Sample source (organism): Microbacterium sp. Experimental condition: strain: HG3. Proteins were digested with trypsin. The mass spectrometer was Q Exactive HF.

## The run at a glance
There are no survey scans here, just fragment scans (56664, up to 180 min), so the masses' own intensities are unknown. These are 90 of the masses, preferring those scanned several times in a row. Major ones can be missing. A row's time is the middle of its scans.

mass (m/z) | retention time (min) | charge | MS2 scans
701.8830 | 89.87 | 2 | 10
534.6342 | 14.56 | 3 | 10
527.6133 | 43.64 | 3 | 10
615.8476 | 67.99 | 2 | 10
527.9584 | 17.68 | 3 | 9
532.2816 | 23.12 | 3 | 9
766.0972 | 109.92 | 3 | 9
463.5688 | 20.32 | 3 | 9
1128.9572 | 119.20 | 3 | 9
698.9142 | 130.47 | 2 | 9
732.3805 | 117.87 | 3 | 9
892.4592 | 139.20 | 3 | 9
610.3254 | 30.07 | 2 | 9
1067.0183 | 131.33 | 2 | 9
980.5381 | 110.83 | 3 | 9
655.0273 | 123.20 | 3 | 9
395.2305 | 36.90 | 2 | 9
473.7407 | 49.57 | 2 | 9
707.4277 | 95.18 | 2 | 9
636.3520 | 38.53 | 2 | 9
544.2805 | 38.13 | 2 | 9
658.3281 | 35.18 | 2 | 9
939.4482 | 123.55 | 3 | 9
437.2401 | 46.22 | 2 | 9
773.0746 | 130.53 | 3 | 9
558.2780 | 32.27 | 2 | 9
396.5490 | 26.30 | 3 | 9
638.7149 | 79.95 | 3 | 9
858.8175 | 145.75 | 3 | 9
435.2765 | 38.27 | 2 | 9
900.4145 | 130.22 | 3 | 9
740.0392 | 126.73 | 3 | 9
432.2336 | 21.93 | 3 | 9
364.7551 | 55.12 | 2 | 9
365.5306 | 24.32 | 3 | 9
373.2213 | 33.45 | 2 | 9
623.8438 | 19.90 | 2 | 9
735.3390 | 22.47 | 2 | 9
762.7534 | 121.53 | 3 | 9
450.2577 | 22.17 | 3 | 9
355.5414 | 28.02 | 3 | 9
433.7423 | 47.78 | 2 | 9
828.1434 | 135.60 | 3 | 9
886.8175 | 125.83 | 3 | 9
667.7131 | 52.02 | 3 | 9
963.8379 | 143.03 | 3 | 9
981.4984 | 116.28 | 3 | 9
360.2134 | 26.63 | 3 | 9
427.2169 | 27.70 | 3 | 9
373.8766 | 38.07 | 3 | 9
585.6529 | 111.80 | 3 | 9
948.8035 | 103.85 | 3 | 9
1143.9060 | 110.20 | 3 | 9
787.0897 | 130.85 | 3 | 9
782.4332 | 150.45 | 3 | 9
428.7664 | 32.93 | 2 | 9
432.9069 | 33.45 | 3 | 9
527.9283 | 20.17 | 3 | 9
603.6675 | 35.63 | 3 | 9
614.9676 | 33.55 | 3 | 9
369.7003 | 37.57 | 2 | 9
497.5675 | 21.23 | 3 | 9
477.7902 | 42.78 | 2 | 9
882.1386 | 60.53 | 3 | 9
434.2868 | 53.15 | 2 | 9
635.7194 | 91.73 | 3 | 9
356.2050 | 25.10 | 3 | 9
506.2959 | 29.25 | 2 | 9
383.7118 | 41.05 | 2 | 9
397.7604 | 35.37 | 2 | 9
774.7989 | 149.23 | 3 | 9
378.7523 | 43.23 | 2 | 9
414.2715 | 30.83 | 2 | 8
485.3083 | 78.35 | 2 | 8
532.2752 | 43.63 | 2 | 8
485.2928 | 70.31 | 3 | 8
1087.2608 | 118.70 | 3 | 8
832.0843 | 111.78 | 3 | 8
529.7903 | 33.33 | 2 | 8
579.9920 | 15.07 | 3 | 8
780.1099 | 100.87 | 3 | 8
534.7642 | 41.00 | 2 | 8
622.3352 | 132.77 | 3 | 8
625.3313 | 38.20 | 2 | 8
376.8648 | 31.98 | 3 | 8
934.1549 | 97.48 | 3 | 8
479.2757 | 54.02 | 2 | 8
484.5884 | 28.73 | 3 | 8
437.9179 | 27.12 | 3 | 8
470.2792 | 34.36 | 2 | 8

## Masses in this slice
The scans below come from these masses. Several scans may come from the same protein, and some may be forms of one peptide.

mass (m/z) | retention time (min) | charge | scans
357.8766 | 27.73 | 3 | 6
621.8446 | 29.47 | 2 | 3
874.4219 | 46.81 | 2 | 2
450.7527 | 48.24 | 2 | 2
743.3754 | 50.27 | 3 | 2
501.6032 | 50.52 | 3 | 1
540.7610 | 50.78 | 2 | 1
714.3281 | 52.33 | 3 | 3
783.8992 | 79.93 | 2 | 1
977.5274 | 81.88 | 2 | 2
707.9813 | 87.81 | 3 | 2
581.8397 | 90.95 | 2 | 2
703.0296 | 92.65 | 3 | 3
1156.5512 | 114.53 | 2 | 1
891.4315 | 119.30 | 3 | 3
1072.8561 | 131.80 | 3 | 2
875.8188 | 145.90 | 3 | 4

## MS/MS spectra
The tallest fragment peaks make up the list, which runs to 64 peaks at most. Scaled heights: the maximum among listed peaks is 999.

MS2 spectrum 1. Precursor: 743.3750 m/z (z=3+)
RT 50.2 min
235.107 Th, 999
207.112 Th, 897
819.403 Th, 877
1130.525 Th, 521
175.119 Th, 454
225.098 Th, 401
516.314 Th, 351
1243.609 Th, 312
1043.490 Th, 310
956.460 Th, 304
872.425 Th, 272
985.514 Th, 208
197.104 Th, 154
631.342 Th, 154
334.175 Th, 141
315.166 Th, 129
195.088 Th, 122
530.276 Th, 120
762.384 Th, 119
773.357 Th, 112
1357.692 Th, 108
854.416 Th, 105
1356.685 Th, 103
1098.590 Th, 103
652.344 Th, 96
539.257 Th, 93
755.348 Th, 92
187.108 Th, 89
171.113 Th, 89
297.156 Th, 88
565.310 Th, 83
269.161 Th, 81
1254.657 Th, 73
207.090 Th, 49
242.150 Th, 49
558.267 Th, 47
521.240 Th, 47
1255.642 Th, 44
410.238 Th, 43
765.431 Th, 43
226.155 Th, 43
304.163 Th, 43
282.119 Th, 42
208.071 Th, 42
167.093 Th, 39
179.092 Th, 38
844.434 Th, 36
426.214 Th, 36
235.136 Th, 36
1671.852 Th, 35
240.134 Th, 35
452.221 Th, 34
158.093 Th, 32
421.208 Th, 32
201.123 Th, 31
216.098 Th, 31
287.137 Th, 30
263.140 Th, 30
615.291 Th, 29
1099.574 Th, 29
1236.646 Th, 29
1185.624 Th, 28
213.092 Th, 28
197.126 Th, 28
Peptide: AYVSHGGTVILSSHGMDLVER
P(correct): 99%
Interpreted peaks:
235.107,b2
207.112,a2
819.403,y7
1130.525,y10
175.119,y1
225.098,internal-SH
516.314,y4
1243.609,y11
1043.490,y9
956.460,y8
872.425,b9
985.514,b10
197.104,internal-SH-28
631.342,y5
334.175,b3
315.166,internal-GGTV
195.088,internal-HG
762.384,y6
773.357,b8
1357.692,y12 isotope
854.416,b9-18
1356.685,y12
1098.590,b11
755.348,b8-18
187.108,internal-VS
1254.657,b13-18
558.267,b5
304.163,y2
282.119,internal-SHG
167.093,internal-HG-28
844.434,a9
158.093,y1-17
421.208,b4
201.123,internal-TV
216.098,internal-GGT
287.137,y2-17
263.140,internal-YV
615.291,b6
1185.624,b12

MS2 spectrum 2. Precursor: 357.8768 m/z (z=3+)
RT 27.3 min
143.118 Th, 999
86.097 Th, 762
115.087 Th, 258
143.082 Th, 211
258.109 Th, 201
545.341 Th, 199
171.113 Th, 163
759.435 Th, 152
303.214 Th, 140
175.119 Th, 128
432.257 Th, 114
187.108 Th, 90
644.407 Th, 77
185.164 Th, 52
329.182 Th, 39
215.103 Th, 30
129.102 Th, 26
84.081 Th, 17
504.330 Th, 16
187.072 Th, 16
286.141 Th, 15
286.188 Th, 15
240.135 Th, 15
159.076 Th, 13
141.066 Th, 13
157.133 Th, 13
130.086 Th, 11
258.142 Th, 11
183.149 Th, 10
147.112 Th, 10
Peptide: GLAADVIEKR
P(correct): 99%
Interpreted peaks:
143.118,a2
86.097,L/I immonium
115.087,internal-AA-28
143.082,internal-AA
258.109,internal-AAD
545.341,y4
171.113,b2
759.435,y6
303.214,y2
175.119,y1
432.257,y3
187.108,internal-DV-28
644.407,y5
215.103,internal-DV
84.081,K-17 immonium
187.072,internal-AD
286.141,internal-ADV
286.188,y2-17
159.076,internal-AD-28

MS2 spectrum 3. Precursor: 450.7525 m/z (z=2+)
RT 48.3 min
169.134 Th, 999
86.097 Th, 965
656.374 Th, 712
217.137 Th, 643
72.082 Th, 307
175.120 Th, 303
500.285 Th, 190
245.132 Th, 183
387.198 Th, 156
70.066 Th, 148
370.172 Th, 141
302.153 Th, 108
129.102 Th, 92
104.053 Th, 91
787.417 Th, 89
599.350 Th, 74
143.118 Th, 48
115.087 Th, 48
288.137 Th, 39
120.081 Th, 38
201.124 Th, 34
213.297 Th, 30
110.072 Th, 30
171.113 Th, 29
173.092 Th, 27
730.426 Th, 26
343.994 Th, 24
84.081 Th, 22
Peptide: LMGVLPDR
P(correct): 99%
Interpreted peaks:
86.097,L/I immonium
656.374,y6
217.137,a2
72.082,V immonium
175.120,y1
500.285,y4
245.132,b2
387.198,y3
70.066,P immonium
370.172,y3-17
302.153,b3
104.053,M immonium
787.417,y7
599.350,y5
288.137,internal-MGV

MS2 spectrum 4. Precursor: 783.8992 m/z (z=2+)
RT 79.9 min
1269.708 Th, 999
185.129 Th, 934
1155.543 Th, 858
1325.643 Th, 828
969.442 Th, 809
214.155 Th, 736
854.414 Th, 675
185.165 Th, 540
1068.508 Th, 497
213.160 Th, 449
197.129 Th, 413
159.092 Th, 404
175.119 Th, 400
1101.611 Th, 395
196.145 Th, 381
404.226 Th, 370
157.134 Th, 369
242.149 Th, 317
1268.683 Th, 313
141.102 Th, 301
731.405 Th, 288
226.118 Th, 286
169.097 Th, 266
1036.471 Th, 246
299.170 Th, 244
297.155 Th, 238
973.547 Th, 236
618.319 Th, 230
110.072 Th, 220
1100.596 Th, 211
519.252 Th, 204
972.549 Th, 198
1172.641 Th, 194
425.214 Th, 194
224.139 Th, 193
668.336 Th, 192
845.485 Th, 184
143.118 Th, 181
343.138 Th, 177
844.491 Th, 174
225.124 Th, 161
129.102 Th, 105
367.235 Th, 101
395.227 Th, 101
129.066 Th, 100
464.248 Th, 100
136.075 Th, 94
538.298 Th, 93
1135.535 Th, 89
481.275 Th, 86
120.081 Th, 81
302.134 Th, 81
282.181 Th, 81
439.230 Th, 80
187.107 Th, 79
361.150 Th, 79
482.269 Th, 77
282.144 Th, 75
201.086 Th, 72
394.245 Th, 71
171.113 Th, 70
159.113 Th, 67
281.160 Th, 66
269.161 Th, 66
Peptide: QLGLSVDWTQTYR
P(correct): 99%
Interpreted peaks:
1155.543,y9
1325.643,y11
969.442,y7
214.155,a2
854.414,y6
1068.508,y8
159.092,W immonium
175.119,y1
242.149,b2
299.170,b3
224.139,b2-18
668.336,y5
225.124,b2-17
395.227,b4-17
136.075,Y immonium
481.275,b5-18
302.134,internal-SVD
439.230,y3
282.144,b3-17
394.245,b4-18
281.160,b3-18
Apparently also in the isolation window: IALPAGAQLIVDTQR, charge 2, m/z 783.45; its peaks: b2 185.129, y3 404.226, y4 519.252, y5 618.319, y6 731.405, y7 844.491, y8 972.549

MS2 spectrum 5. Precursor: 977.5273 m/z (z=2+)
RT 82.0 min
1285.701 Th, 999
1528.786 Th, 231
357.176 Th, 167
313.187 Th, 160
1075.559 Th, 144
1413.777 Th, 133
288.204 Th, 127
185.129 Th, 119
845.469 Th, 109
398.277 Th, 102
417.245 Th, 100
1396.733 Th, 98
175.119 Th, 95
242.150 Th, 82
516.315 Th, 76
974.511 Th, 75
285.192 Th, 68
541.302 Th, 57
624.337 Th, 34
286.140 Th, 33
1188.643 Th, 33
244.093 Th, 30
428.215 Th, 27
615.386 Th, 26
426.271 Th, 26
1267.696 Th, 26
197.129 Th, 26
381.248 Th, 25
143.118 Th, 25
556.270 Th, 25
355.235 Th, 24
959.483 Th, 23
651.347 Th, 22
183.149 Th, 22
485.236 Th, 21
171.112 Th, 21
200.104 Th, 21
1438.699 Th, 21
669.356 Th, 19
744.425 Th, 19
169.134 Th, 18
Peptide: LAAGLDQPLTETEVVELR
P(correct): 98%
Interpreted peaks:
1285.701,y11
1528.786,y13
357.176,internal-LDQ
313.187,b4
1075.559,y9
288.204,y2
185.129,b2
845.469,y7
398.277,a5
417.245,y3
1396.733,y12-17
175.119,y1
242.150,internal-AGL
516.315,y4
974.511,y8
285.192,a4
541.302,b6
286.140,internal-GLD
1188.643,y10
244.093,internal-DQ
615.386,y5
426.271,b5
1267.696,y11-18
143.118,internal-GL-28
651.347,b7-18
171.112,internal-GL
200.104,internal-AAG
669.356,b7
744.425,y6

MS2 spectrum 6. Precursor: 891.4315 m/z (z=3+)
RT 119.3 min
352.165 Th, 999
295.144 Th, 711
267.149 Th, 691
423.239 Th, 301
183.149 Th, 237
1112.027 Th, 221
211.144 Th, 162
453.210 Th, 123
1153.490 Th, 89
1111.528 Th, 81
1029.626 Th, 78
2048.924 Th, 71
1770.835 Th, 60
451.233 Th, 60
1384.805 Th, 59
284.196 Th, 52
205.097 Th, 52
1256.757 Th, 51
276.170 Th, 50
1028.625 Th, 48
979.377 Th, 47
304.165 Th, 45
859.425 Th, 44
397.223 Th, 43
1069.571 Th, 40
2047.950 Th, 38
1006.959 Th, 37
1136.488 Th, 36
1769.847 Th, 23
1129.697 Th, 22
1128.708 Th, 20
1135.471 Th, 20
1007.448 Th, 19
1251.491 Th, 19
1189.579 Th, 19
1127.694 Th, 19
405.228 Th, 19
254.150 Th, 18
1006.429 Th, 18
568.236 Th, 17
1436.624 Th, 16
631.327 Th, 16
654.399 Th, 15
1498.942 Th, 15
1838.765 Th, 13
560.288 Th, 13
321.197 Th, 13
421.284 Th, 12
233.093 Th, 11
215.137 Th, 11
Peptide: FFGVPIPLWYALDENGERDYDR
P(correct): 90%
Interpreted peaks:
352.165,b3
295.144,b2
267.149,a2
423.239,a4
183.149,internal-PI-28
211.144,internal-PI
453.210,y3
1153.490,y9
1111.528,y18^2+
451.233,b4
205.097,internal-FG
304.165,internal-FGV
397.223,internal-PLW
1135.471,y9-18
1251.491,y10-17
1189.579,y20^2+
254.150,internal-GVP
1006.429,y8-18
568.236,y4
631.327,internal-PLWYA
560.288,internal-PLWY
421.284,internal-PIPL

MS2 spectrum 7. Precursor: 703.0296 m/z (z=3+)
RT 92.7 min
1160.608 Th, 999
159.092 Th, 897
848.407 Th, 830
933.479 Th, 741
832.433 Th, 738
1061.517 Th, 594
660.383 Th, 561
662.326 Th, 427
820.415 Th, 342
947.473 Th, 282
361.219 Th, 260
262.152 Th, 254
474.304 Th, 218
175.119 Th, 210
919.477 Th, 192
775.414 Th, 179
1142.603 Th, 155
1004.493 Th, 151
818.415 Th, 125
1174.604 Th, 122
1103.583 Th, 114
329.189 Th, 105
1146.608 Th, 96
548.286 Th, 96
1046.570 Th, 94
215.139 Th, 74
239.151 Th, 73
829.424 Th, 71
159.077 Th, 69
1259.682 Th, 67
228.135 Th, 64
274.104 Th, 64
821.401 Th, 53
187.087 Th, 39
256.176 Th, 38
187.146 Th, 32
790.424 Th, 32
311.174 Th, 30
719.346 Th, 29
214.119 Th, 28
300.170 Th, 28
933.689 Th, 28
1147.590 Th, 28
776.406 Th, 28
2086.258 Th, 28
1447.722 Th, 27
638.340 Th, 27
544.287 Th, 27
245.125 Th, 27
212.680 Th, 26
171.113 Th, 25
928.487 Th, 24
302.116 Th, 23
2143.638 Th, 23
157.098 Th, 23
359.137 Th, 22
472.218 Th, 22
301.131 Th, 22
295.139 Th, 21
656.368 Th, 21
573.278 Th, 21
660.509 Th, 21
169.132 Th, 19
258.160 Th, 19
Peptide: VRYENWVGGLTGDWLVSR
P(correct): 99%
Interpreted peaks:
1160.608,y11
159.092,W immonium
848.407,b6
933.479,y8
832.433,y7
1061.517,b9
660.383,y5
662.326,b5
820.415,a6
947.473,b7
361.219,y3
262.152,y2
474.304,y4
175.119,y1
919.477,a7
775.414,y6
1142.603,y11-18
1004.493,b8
1174.604,b10
1103.583,y10
1146.608,a10
548.286,b4
1046.570,y9
215.139,internal-LT
239.151,b2-17
159.077,internal-TG
1259.682,y12
228.135,internal-GGL
274.104,internal-TGD
256.176,b2
187.146,internal-LT-28
214.119,internal-VGG
300.170,internal-WL
245.125,y2-17
171.113,internal-GL
302.116,internal-DW
157.098,internal-VG
359.137,internal-GDW
472.218,internal-GDWL
301.131,internal-NW

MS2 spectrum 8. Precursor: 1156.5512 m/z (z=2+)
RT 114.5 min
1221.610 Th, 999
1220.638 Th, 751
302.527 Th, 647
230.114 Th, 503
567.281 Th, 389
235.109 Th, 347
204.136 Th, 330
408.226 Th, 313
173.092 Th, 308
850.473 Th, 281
Peptide: TAGIDWADFNPSADGILSFEGK selected as M+1
P(correct): 90%
Interpreted peaks:
1220.638,y12
230.114,b3
567.281,y5
235.109,internal-SF
204.136,y2
173.092,b2
850.473,y8

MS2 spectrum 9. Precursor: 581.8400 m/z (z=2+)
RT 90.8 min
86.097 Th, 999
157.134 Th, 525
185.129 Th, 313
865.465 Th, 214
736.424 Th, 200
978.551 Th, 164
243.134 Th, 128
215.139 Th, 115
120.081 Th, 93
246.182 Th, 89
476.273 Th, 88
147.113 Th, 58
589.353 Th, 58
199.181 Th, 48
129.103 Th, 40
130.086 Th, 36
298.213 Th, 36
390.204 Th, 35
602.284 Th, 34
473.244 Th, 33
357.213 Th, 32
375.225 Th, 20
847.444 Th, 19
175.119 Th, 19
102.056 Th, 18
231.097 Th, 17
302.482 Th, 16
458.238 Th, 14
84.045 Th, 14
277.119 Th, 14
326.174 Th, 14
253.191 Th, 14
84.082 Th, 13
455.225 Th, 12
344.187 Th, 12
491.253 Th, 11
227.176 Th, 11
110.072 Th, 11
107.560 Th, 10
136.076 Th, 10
Peptide: ALIEFLTEVK
P(correct): 99%
Interpreted peaks:
86.097,L/I immonium
157.134,a2
185.129,b2
865.465,y7
736.424,y6
978.551,y8
243.134,internal-IE
215.139,internal-LT
120.081,F immonium
246.182,y2
476.273,y4
147.113,y1
589.353,y5
199.181,internal-LI-28
129.103,y1-18
130.086,y1-17
298.213,b3
390.204,internal-IEF
357.213,y3-18
375.225,y3
102.056,E immonium
231.097,internal-TE
84.045,E-18 immonium
277.119,internal-EF
84.082,K-17 immonium
491.253,internal-EFLT
227.176,internal-LI

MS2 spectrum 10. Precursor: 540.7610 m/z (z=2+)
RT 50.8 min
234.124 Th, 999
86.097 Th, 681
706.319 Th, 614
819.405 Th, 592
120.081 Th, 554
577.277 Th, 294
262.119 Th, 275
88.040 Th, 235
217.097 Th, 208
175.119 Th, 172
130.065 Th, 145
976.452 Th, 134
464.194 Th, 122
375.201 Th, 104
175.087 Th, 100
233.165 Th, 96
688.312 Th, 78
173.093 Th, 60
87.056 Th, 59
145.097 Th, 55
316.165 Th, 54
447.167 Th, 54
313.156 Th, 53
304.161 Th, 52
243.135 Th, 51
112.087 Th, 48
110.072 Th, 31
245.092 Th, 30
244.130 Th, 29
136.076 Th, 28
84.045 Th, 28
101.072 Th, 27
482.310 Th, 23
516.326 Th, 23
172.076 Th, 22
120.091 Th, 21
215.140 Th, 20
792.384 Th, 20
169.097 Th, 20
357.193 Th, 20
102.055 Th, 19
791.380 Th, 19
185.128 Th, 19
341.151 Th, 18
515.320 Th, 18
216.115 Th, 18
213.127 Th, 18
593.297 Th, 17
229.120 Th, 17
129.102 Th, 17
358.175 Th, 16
Peptide: NFIELC[+57.0215]ER
P(correct): 99%
Interpreted peaks:
234.124,a2
86.097,L/I immonium
706.319,y5
819.405,y6
120.081,F immonium
577.277,y4
262.119,b2
175.119,y1
464.194,y3
375.201,b3
688.312,y5-18
87.056,a1
447.167,y3-17
304.161,y2
243.135,internal-IE
112.087,R-17 immonium
245.092,b2-17
84.045,E-18 immonium
215.140,internal-IE-28
357.193,b3-18
102.055,E immonium
358.175,b3-17

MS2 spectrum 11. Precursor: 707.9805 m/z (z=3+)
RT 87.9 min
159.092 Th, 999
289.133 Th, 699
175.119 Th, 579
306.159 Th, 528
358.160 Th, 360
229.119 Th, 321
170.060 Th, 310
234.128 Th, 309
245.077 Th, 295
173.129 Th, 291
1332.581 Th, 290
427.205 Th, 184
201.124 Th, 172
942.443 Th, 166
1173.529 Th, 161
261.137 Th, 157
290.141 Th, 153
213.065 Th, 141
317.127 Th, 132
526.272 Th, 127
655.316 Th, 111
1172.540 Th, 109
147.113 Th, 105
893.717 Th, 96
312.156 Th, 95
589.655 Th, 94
Peptide: WFLDEVC[+57.0215]TETWEVHDR
P(correct): 99%
Interpreted peaks:
159.092,W immonium
175.119,y1
306.159,a2
358.160,internal-LDE
229.119,internal-LD
245.077,internal-DE
1332.581,y10
427.205,y3
201.124,internal-LD-28
942.443,y7
290.141,y2
526.272,y4
655.316,y5
1172.540,y9

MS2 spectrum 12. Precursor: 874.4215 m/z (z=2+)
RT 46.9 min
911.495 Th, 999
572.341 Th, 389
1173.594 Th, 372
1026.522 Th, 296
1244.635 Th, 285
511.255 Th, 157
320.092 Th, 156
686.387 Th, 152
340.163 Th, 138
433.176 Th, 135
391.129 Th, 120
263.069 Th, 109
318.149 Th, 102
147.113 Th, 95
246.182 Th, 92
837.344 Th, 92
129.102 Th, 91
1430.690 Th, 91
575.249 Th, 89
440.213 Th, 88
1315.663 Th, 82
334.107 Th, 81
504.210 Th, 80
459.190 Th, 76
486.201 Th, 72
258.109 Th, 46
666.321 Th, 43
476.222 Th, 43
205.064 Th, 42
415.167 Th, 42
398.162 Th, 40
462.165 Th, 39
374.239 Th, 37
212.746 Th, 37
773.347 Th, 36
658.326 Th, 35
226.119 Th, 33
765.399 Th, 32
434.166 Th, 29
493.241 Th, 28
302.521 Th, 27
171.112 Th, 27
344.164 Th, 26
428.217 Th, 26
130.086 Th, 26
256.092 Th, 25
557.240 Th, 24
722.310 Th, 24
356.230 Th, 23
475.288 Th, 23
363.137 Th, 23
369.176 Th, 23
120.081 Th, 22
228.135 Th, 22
Peptide: LGM[+15.9949]DAAFDPQNPTQVK
P(correct): 99%
Interpreted peaks:
911.495,y8
572.341,y5
1173.594,y10
1026.522,y9
1244.635,y11
511.255,b6-64
320.092,internal-GM[+15.9949]D
686.387,y6
340.163,internal-PQN
433.176,b4
391.129,internal-GM[+15.9949]DA
263.069,internal-M[+15.9949]D
318.149,b3
147.113,y1
246.182,y2
837.344,b8
129.102,y1-18
1430.690,y13
575.249,b6
440.213,b5-64
1315.663,y12
334.107,internal-M[+15.9949]DA
504.210,b5
486.201,b5-18
258.109,internal-DAA
666.321,internal-PQNPTQ
205.064,internal-GM[+15.9949]
415.167,b4-18
374.239,y3
773.347,b8-64
658.326,y12^2+
226.119,internal-PQ
171.112,b2
130.086,y1-17
557.240,b6-18
722.310,b7
356.230,y3-18
475.288,y4
369.176,b4-64
120.081,F immonium
228.135,internal-QV

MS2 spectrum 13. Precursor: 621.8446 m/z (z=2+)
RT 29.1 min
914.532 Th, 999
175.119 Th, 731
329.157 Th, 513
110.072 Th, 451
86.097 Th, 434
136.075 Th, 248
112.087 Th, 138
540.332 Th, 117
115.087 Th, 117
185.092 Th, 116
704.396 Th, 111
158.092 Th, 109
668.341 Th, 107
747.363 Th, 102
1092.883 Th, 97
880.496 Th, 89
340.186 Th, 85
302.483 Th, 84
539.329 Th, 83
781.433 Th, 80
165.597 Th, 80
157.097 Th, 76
Peptide: GDRPLEIVSTR
P(correct): 99%
Interpreted peaks:
914.532,y8
175.119,y1
329.157,b3
86.097,L/I immonium
112.087,R-17 immonium
704.396,y6
158.092,y1-17
668.341,b6
880.496,b8
340.186,internal-PLE
781.433,b7

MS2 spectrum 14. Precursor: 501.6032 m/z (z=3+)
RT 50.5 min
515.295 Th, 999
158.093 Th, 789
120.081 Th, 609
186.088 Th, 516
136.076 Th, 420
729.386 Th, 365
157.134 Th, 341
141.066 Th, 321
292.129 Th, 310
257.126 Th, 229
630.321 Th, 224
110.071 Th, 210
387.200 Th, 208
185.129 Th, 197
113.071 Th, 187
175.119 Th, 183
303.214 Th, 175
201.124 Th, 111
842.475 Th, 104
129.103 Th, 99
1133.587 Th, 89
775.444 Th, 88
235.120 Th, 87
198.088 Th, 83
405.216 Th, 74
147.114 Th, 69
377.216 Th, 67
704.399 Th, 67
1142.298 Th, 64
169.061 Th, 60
Peptide: NAAISGFIVDPDRK
P(correct): 99%
Interpreted peaks:
515.295,y4
158.093,a2
120.081,F immonium
186.088,b2
729.386,y6
157.134,internal-AI-28
292.129,internal-SGF
257.126,b3
630.321,y5
185.129,internal-AI
303.214,y2
201.124,internal-IS
842.475,y7
129.103,y1-18
1133.587,y10
405.216,internal-ISGF
147.114,y1
169.061,b2-17

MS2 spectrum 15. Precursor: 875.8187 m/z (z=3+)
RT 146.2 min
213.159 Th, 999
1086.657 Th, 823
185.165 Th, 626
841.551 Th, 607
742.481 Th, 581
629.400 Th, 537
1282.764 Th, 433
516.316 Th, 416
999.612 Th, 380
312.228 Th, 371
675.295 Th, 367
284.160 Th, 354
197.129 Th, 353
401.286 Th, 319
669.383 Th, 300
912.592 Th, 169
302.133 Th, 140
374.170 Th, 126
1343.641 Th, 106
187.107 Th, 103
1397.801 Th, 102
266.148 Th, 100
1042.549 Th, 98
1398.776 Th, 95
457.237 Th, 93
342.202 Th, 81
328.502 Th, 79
Peptide: VLVLDEPFESVDPVSSAVILDILR
P(correct): 99%
Interpreted peaks:
213.159,b2
1086.657,y10
185.165,a2
841.551,y7
742.481,y6
629.400,y5
1282.764,y12
516.316,y4
999.612,y9
312.228,b3
675.295,internal-PFESVD
284.160,internal-PVS
197.129,internal-PV
401.286,y3
669.383,b6
912.592,y8
302.133,internal-SVD
374.170,internal-EPF
187.107,internal-SV
1397.801,y13
266.148,internal-PVS-18
1042.549,b9
342.202,internal-ILD

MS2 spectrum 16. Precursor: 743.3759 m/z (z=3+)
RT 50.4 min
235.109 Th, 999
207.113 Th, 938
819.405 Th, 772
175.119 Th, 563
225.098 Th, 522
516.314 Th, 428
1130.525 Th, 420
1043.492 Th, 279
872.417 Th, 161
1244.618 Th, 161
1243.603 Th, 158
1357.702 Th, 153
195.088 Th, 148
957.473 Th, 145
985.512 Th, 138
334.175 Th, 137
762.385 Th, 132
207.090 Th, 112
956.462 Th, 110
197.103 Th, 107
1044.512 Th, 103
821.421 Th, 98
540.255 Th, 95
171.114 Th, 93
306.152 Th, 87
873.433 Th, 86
The same precursor as scan 1 and at about the same time. Shared peaks include scan 1's y1, y4, y6, y7, y8, y9, y10 and y11.
Peptide: AYVSHGGTVILSSHGMDLVER
P(correct): 99%
Interpreted peaks:
235.109,b2
207.113,a2
819.405,y7
175.119,y1
225.098,internal-SH
516.314,y4
1130.525,y10
1043.492,y9
872.417,b9
1243.603,y11
195.088,internal-HG
985.512,b10
334.175,b3
762.385,y6
207.090,internal-SH-18
956.462,y8
197.103,internal-SH-28
540.255,b5-18

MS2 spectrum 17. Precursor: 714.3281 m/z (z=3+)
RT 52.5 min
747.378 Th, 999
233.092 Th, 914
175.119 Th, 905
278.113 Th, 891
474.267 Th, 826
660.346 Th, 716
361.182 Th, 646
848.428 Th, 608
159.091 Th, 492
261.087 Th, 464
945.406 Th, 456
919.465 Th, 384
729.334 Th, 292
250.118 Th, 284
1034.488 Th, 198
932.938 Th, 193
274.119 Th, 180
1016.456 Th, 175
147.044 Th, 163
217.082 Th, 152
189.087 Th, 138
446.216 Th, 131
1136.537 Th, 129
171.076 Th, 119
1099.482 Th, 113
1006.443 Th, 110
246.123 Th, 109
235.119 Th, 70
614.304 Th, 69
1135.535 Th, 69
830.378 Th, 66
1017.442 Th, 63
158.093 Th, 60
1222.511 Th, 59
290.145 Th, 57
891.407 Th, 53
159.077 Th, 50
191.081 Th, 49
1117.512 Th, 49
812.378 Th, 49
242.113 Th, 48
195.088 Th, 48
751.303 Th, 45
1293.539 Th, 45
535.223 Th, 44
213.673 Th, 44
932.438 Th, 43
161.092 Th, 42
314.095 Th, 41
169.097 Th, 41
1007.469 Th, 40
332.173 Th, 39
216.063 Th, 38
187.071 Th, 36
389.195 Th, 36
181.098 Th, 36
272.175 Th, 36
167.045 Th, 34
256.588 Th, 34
Peptide: YNPPHGGPADTDATSWIADR
P(correct): 99%
Interpreted peaks:
747.378,y6
175.119,y1
278.113,b2
474.267,y4
660.346,y5
361.182,y3
848.428,y7
159.091,W immonium
261.087,b2-17
919.465,y8
729.334,y14-18^2+
250.118,a2
1034.488,y9
274.119,internal-SW
217.082,internal-DT
189.087,internal-TS
446.216,b9^2+
171.076,internal-TS-18
1006.443,b10
246.123,internal-SW-28
235.119,internal-PH
1135.535,y10
158.093,y1-17
1222.511,b12
290.145,y2
891.407,b9
159.077,internal-AD-28
1117.512,y10-18
195.088,internal-HG
1293.539,b13
932.438,y18^2+
161.092,internal-TS-28
169.097,internal-PA
332.173,internal-PPH
187.071,internal-AD
389.195,internal-PPHG
181.098,y3^2+

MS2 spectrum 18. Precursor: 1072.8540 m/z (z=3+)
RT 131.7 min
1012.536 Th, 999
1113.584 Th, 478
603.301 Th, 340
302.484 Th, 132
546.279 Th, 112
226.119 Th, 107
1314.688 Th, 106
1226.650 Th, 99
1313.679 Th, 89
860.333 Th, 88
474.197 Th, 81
Peptide: GVPGGFDAEADILDTWATSSLTPQLAGGWQR
P(correct): 60%
Interpreted peaks:
1012.536,y9
1113.584,y10
603.301,y5
546.279,y4
226.119,internal-PQ
474.197,internal-DTWA

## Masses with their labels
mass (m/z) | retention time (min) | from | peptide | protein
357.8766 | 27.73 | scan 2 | GLAADVIEKR | ATP-binding cassette domain-containing protein (A0AAJ5VDD9)
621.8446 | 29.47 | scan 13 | GDRPLEIVSTR | valS
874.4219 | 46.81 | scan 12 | LGM[+15.9949]DAAFDPQNPTQVK | valS
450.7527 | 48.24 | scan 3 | LMGVLPDR | ATP-binding cassette domain-containing protein (A0AAJ5VDD9)
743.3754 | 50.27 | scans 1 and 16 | AYVSHGGTVILSSHGMDLVER | ATP-binding cassette domain-containing protein (A0AAJ5VDD9)
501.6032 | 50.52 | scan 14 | NAAISGFIVDPDRK | valS
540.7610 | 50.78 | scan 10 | NFIELC[+57.0215]ER | valS
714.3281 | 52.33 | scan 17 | YNPPHGGPADTDATSWIADR | -
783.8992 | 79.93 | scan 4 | QLGLSVDWTQTYR | valS
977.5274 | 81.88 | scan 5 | LAAGLDQPLTETEVVELR | coaA
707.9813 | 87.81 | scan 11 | WFLDEVC[+57.0215]TETWEVHDR | -
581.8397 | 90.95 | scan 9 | ALIEFLTEVK | coaA
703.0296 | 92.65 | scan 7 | VRYENWVGGLTGDWLVSR | valS
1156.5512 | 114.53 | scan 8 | TAGIDWADFNPSADGILSFEGK selected as M+1 | Sugar ABC transporter substrate-binding protein (A0AAJ5V9Q9)
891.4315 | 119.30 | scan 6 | FFGVPIPLWYALDENGERDYDR | a variant or close relative of valS
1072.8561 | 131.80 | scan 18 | GVPGGFDAEADILDTWATSSLTPQLAGGWQR (uncertain) | valS, if the peptide is right
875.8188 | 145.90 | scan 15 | VLVLDEPFESVDPVSSAVILDILR | ATP-binding cassette domain-containing protein (A0AAJ5VDD9)

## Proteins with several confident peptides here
- Scans 1, 2, 3, 15 and 16: 4 peptides of ATP-binding cassette domain-containing protein (PWF71_05685, A0AAJ5VDD9, Microbacterium maritypicum). These scans cover residues 471-478, 499-508 and 549-593 of its 646 residues.
- Scans 4, 6, 7, 10, 12, 13 and 14: 7 peptides of Valine--tRNA ligase (valS, A0A4Y4B7A4, Microbacterium maritypicum) or of its close relatives. Scan 18 may belong here too.
- Scans 5 and 9: 2 peptides of Type I pantothenate kinase (coaA, A0ACD4B8N1, Microbacterium maritypicum). These scans cover residues 27-44 and 159-168 of its 317 residues.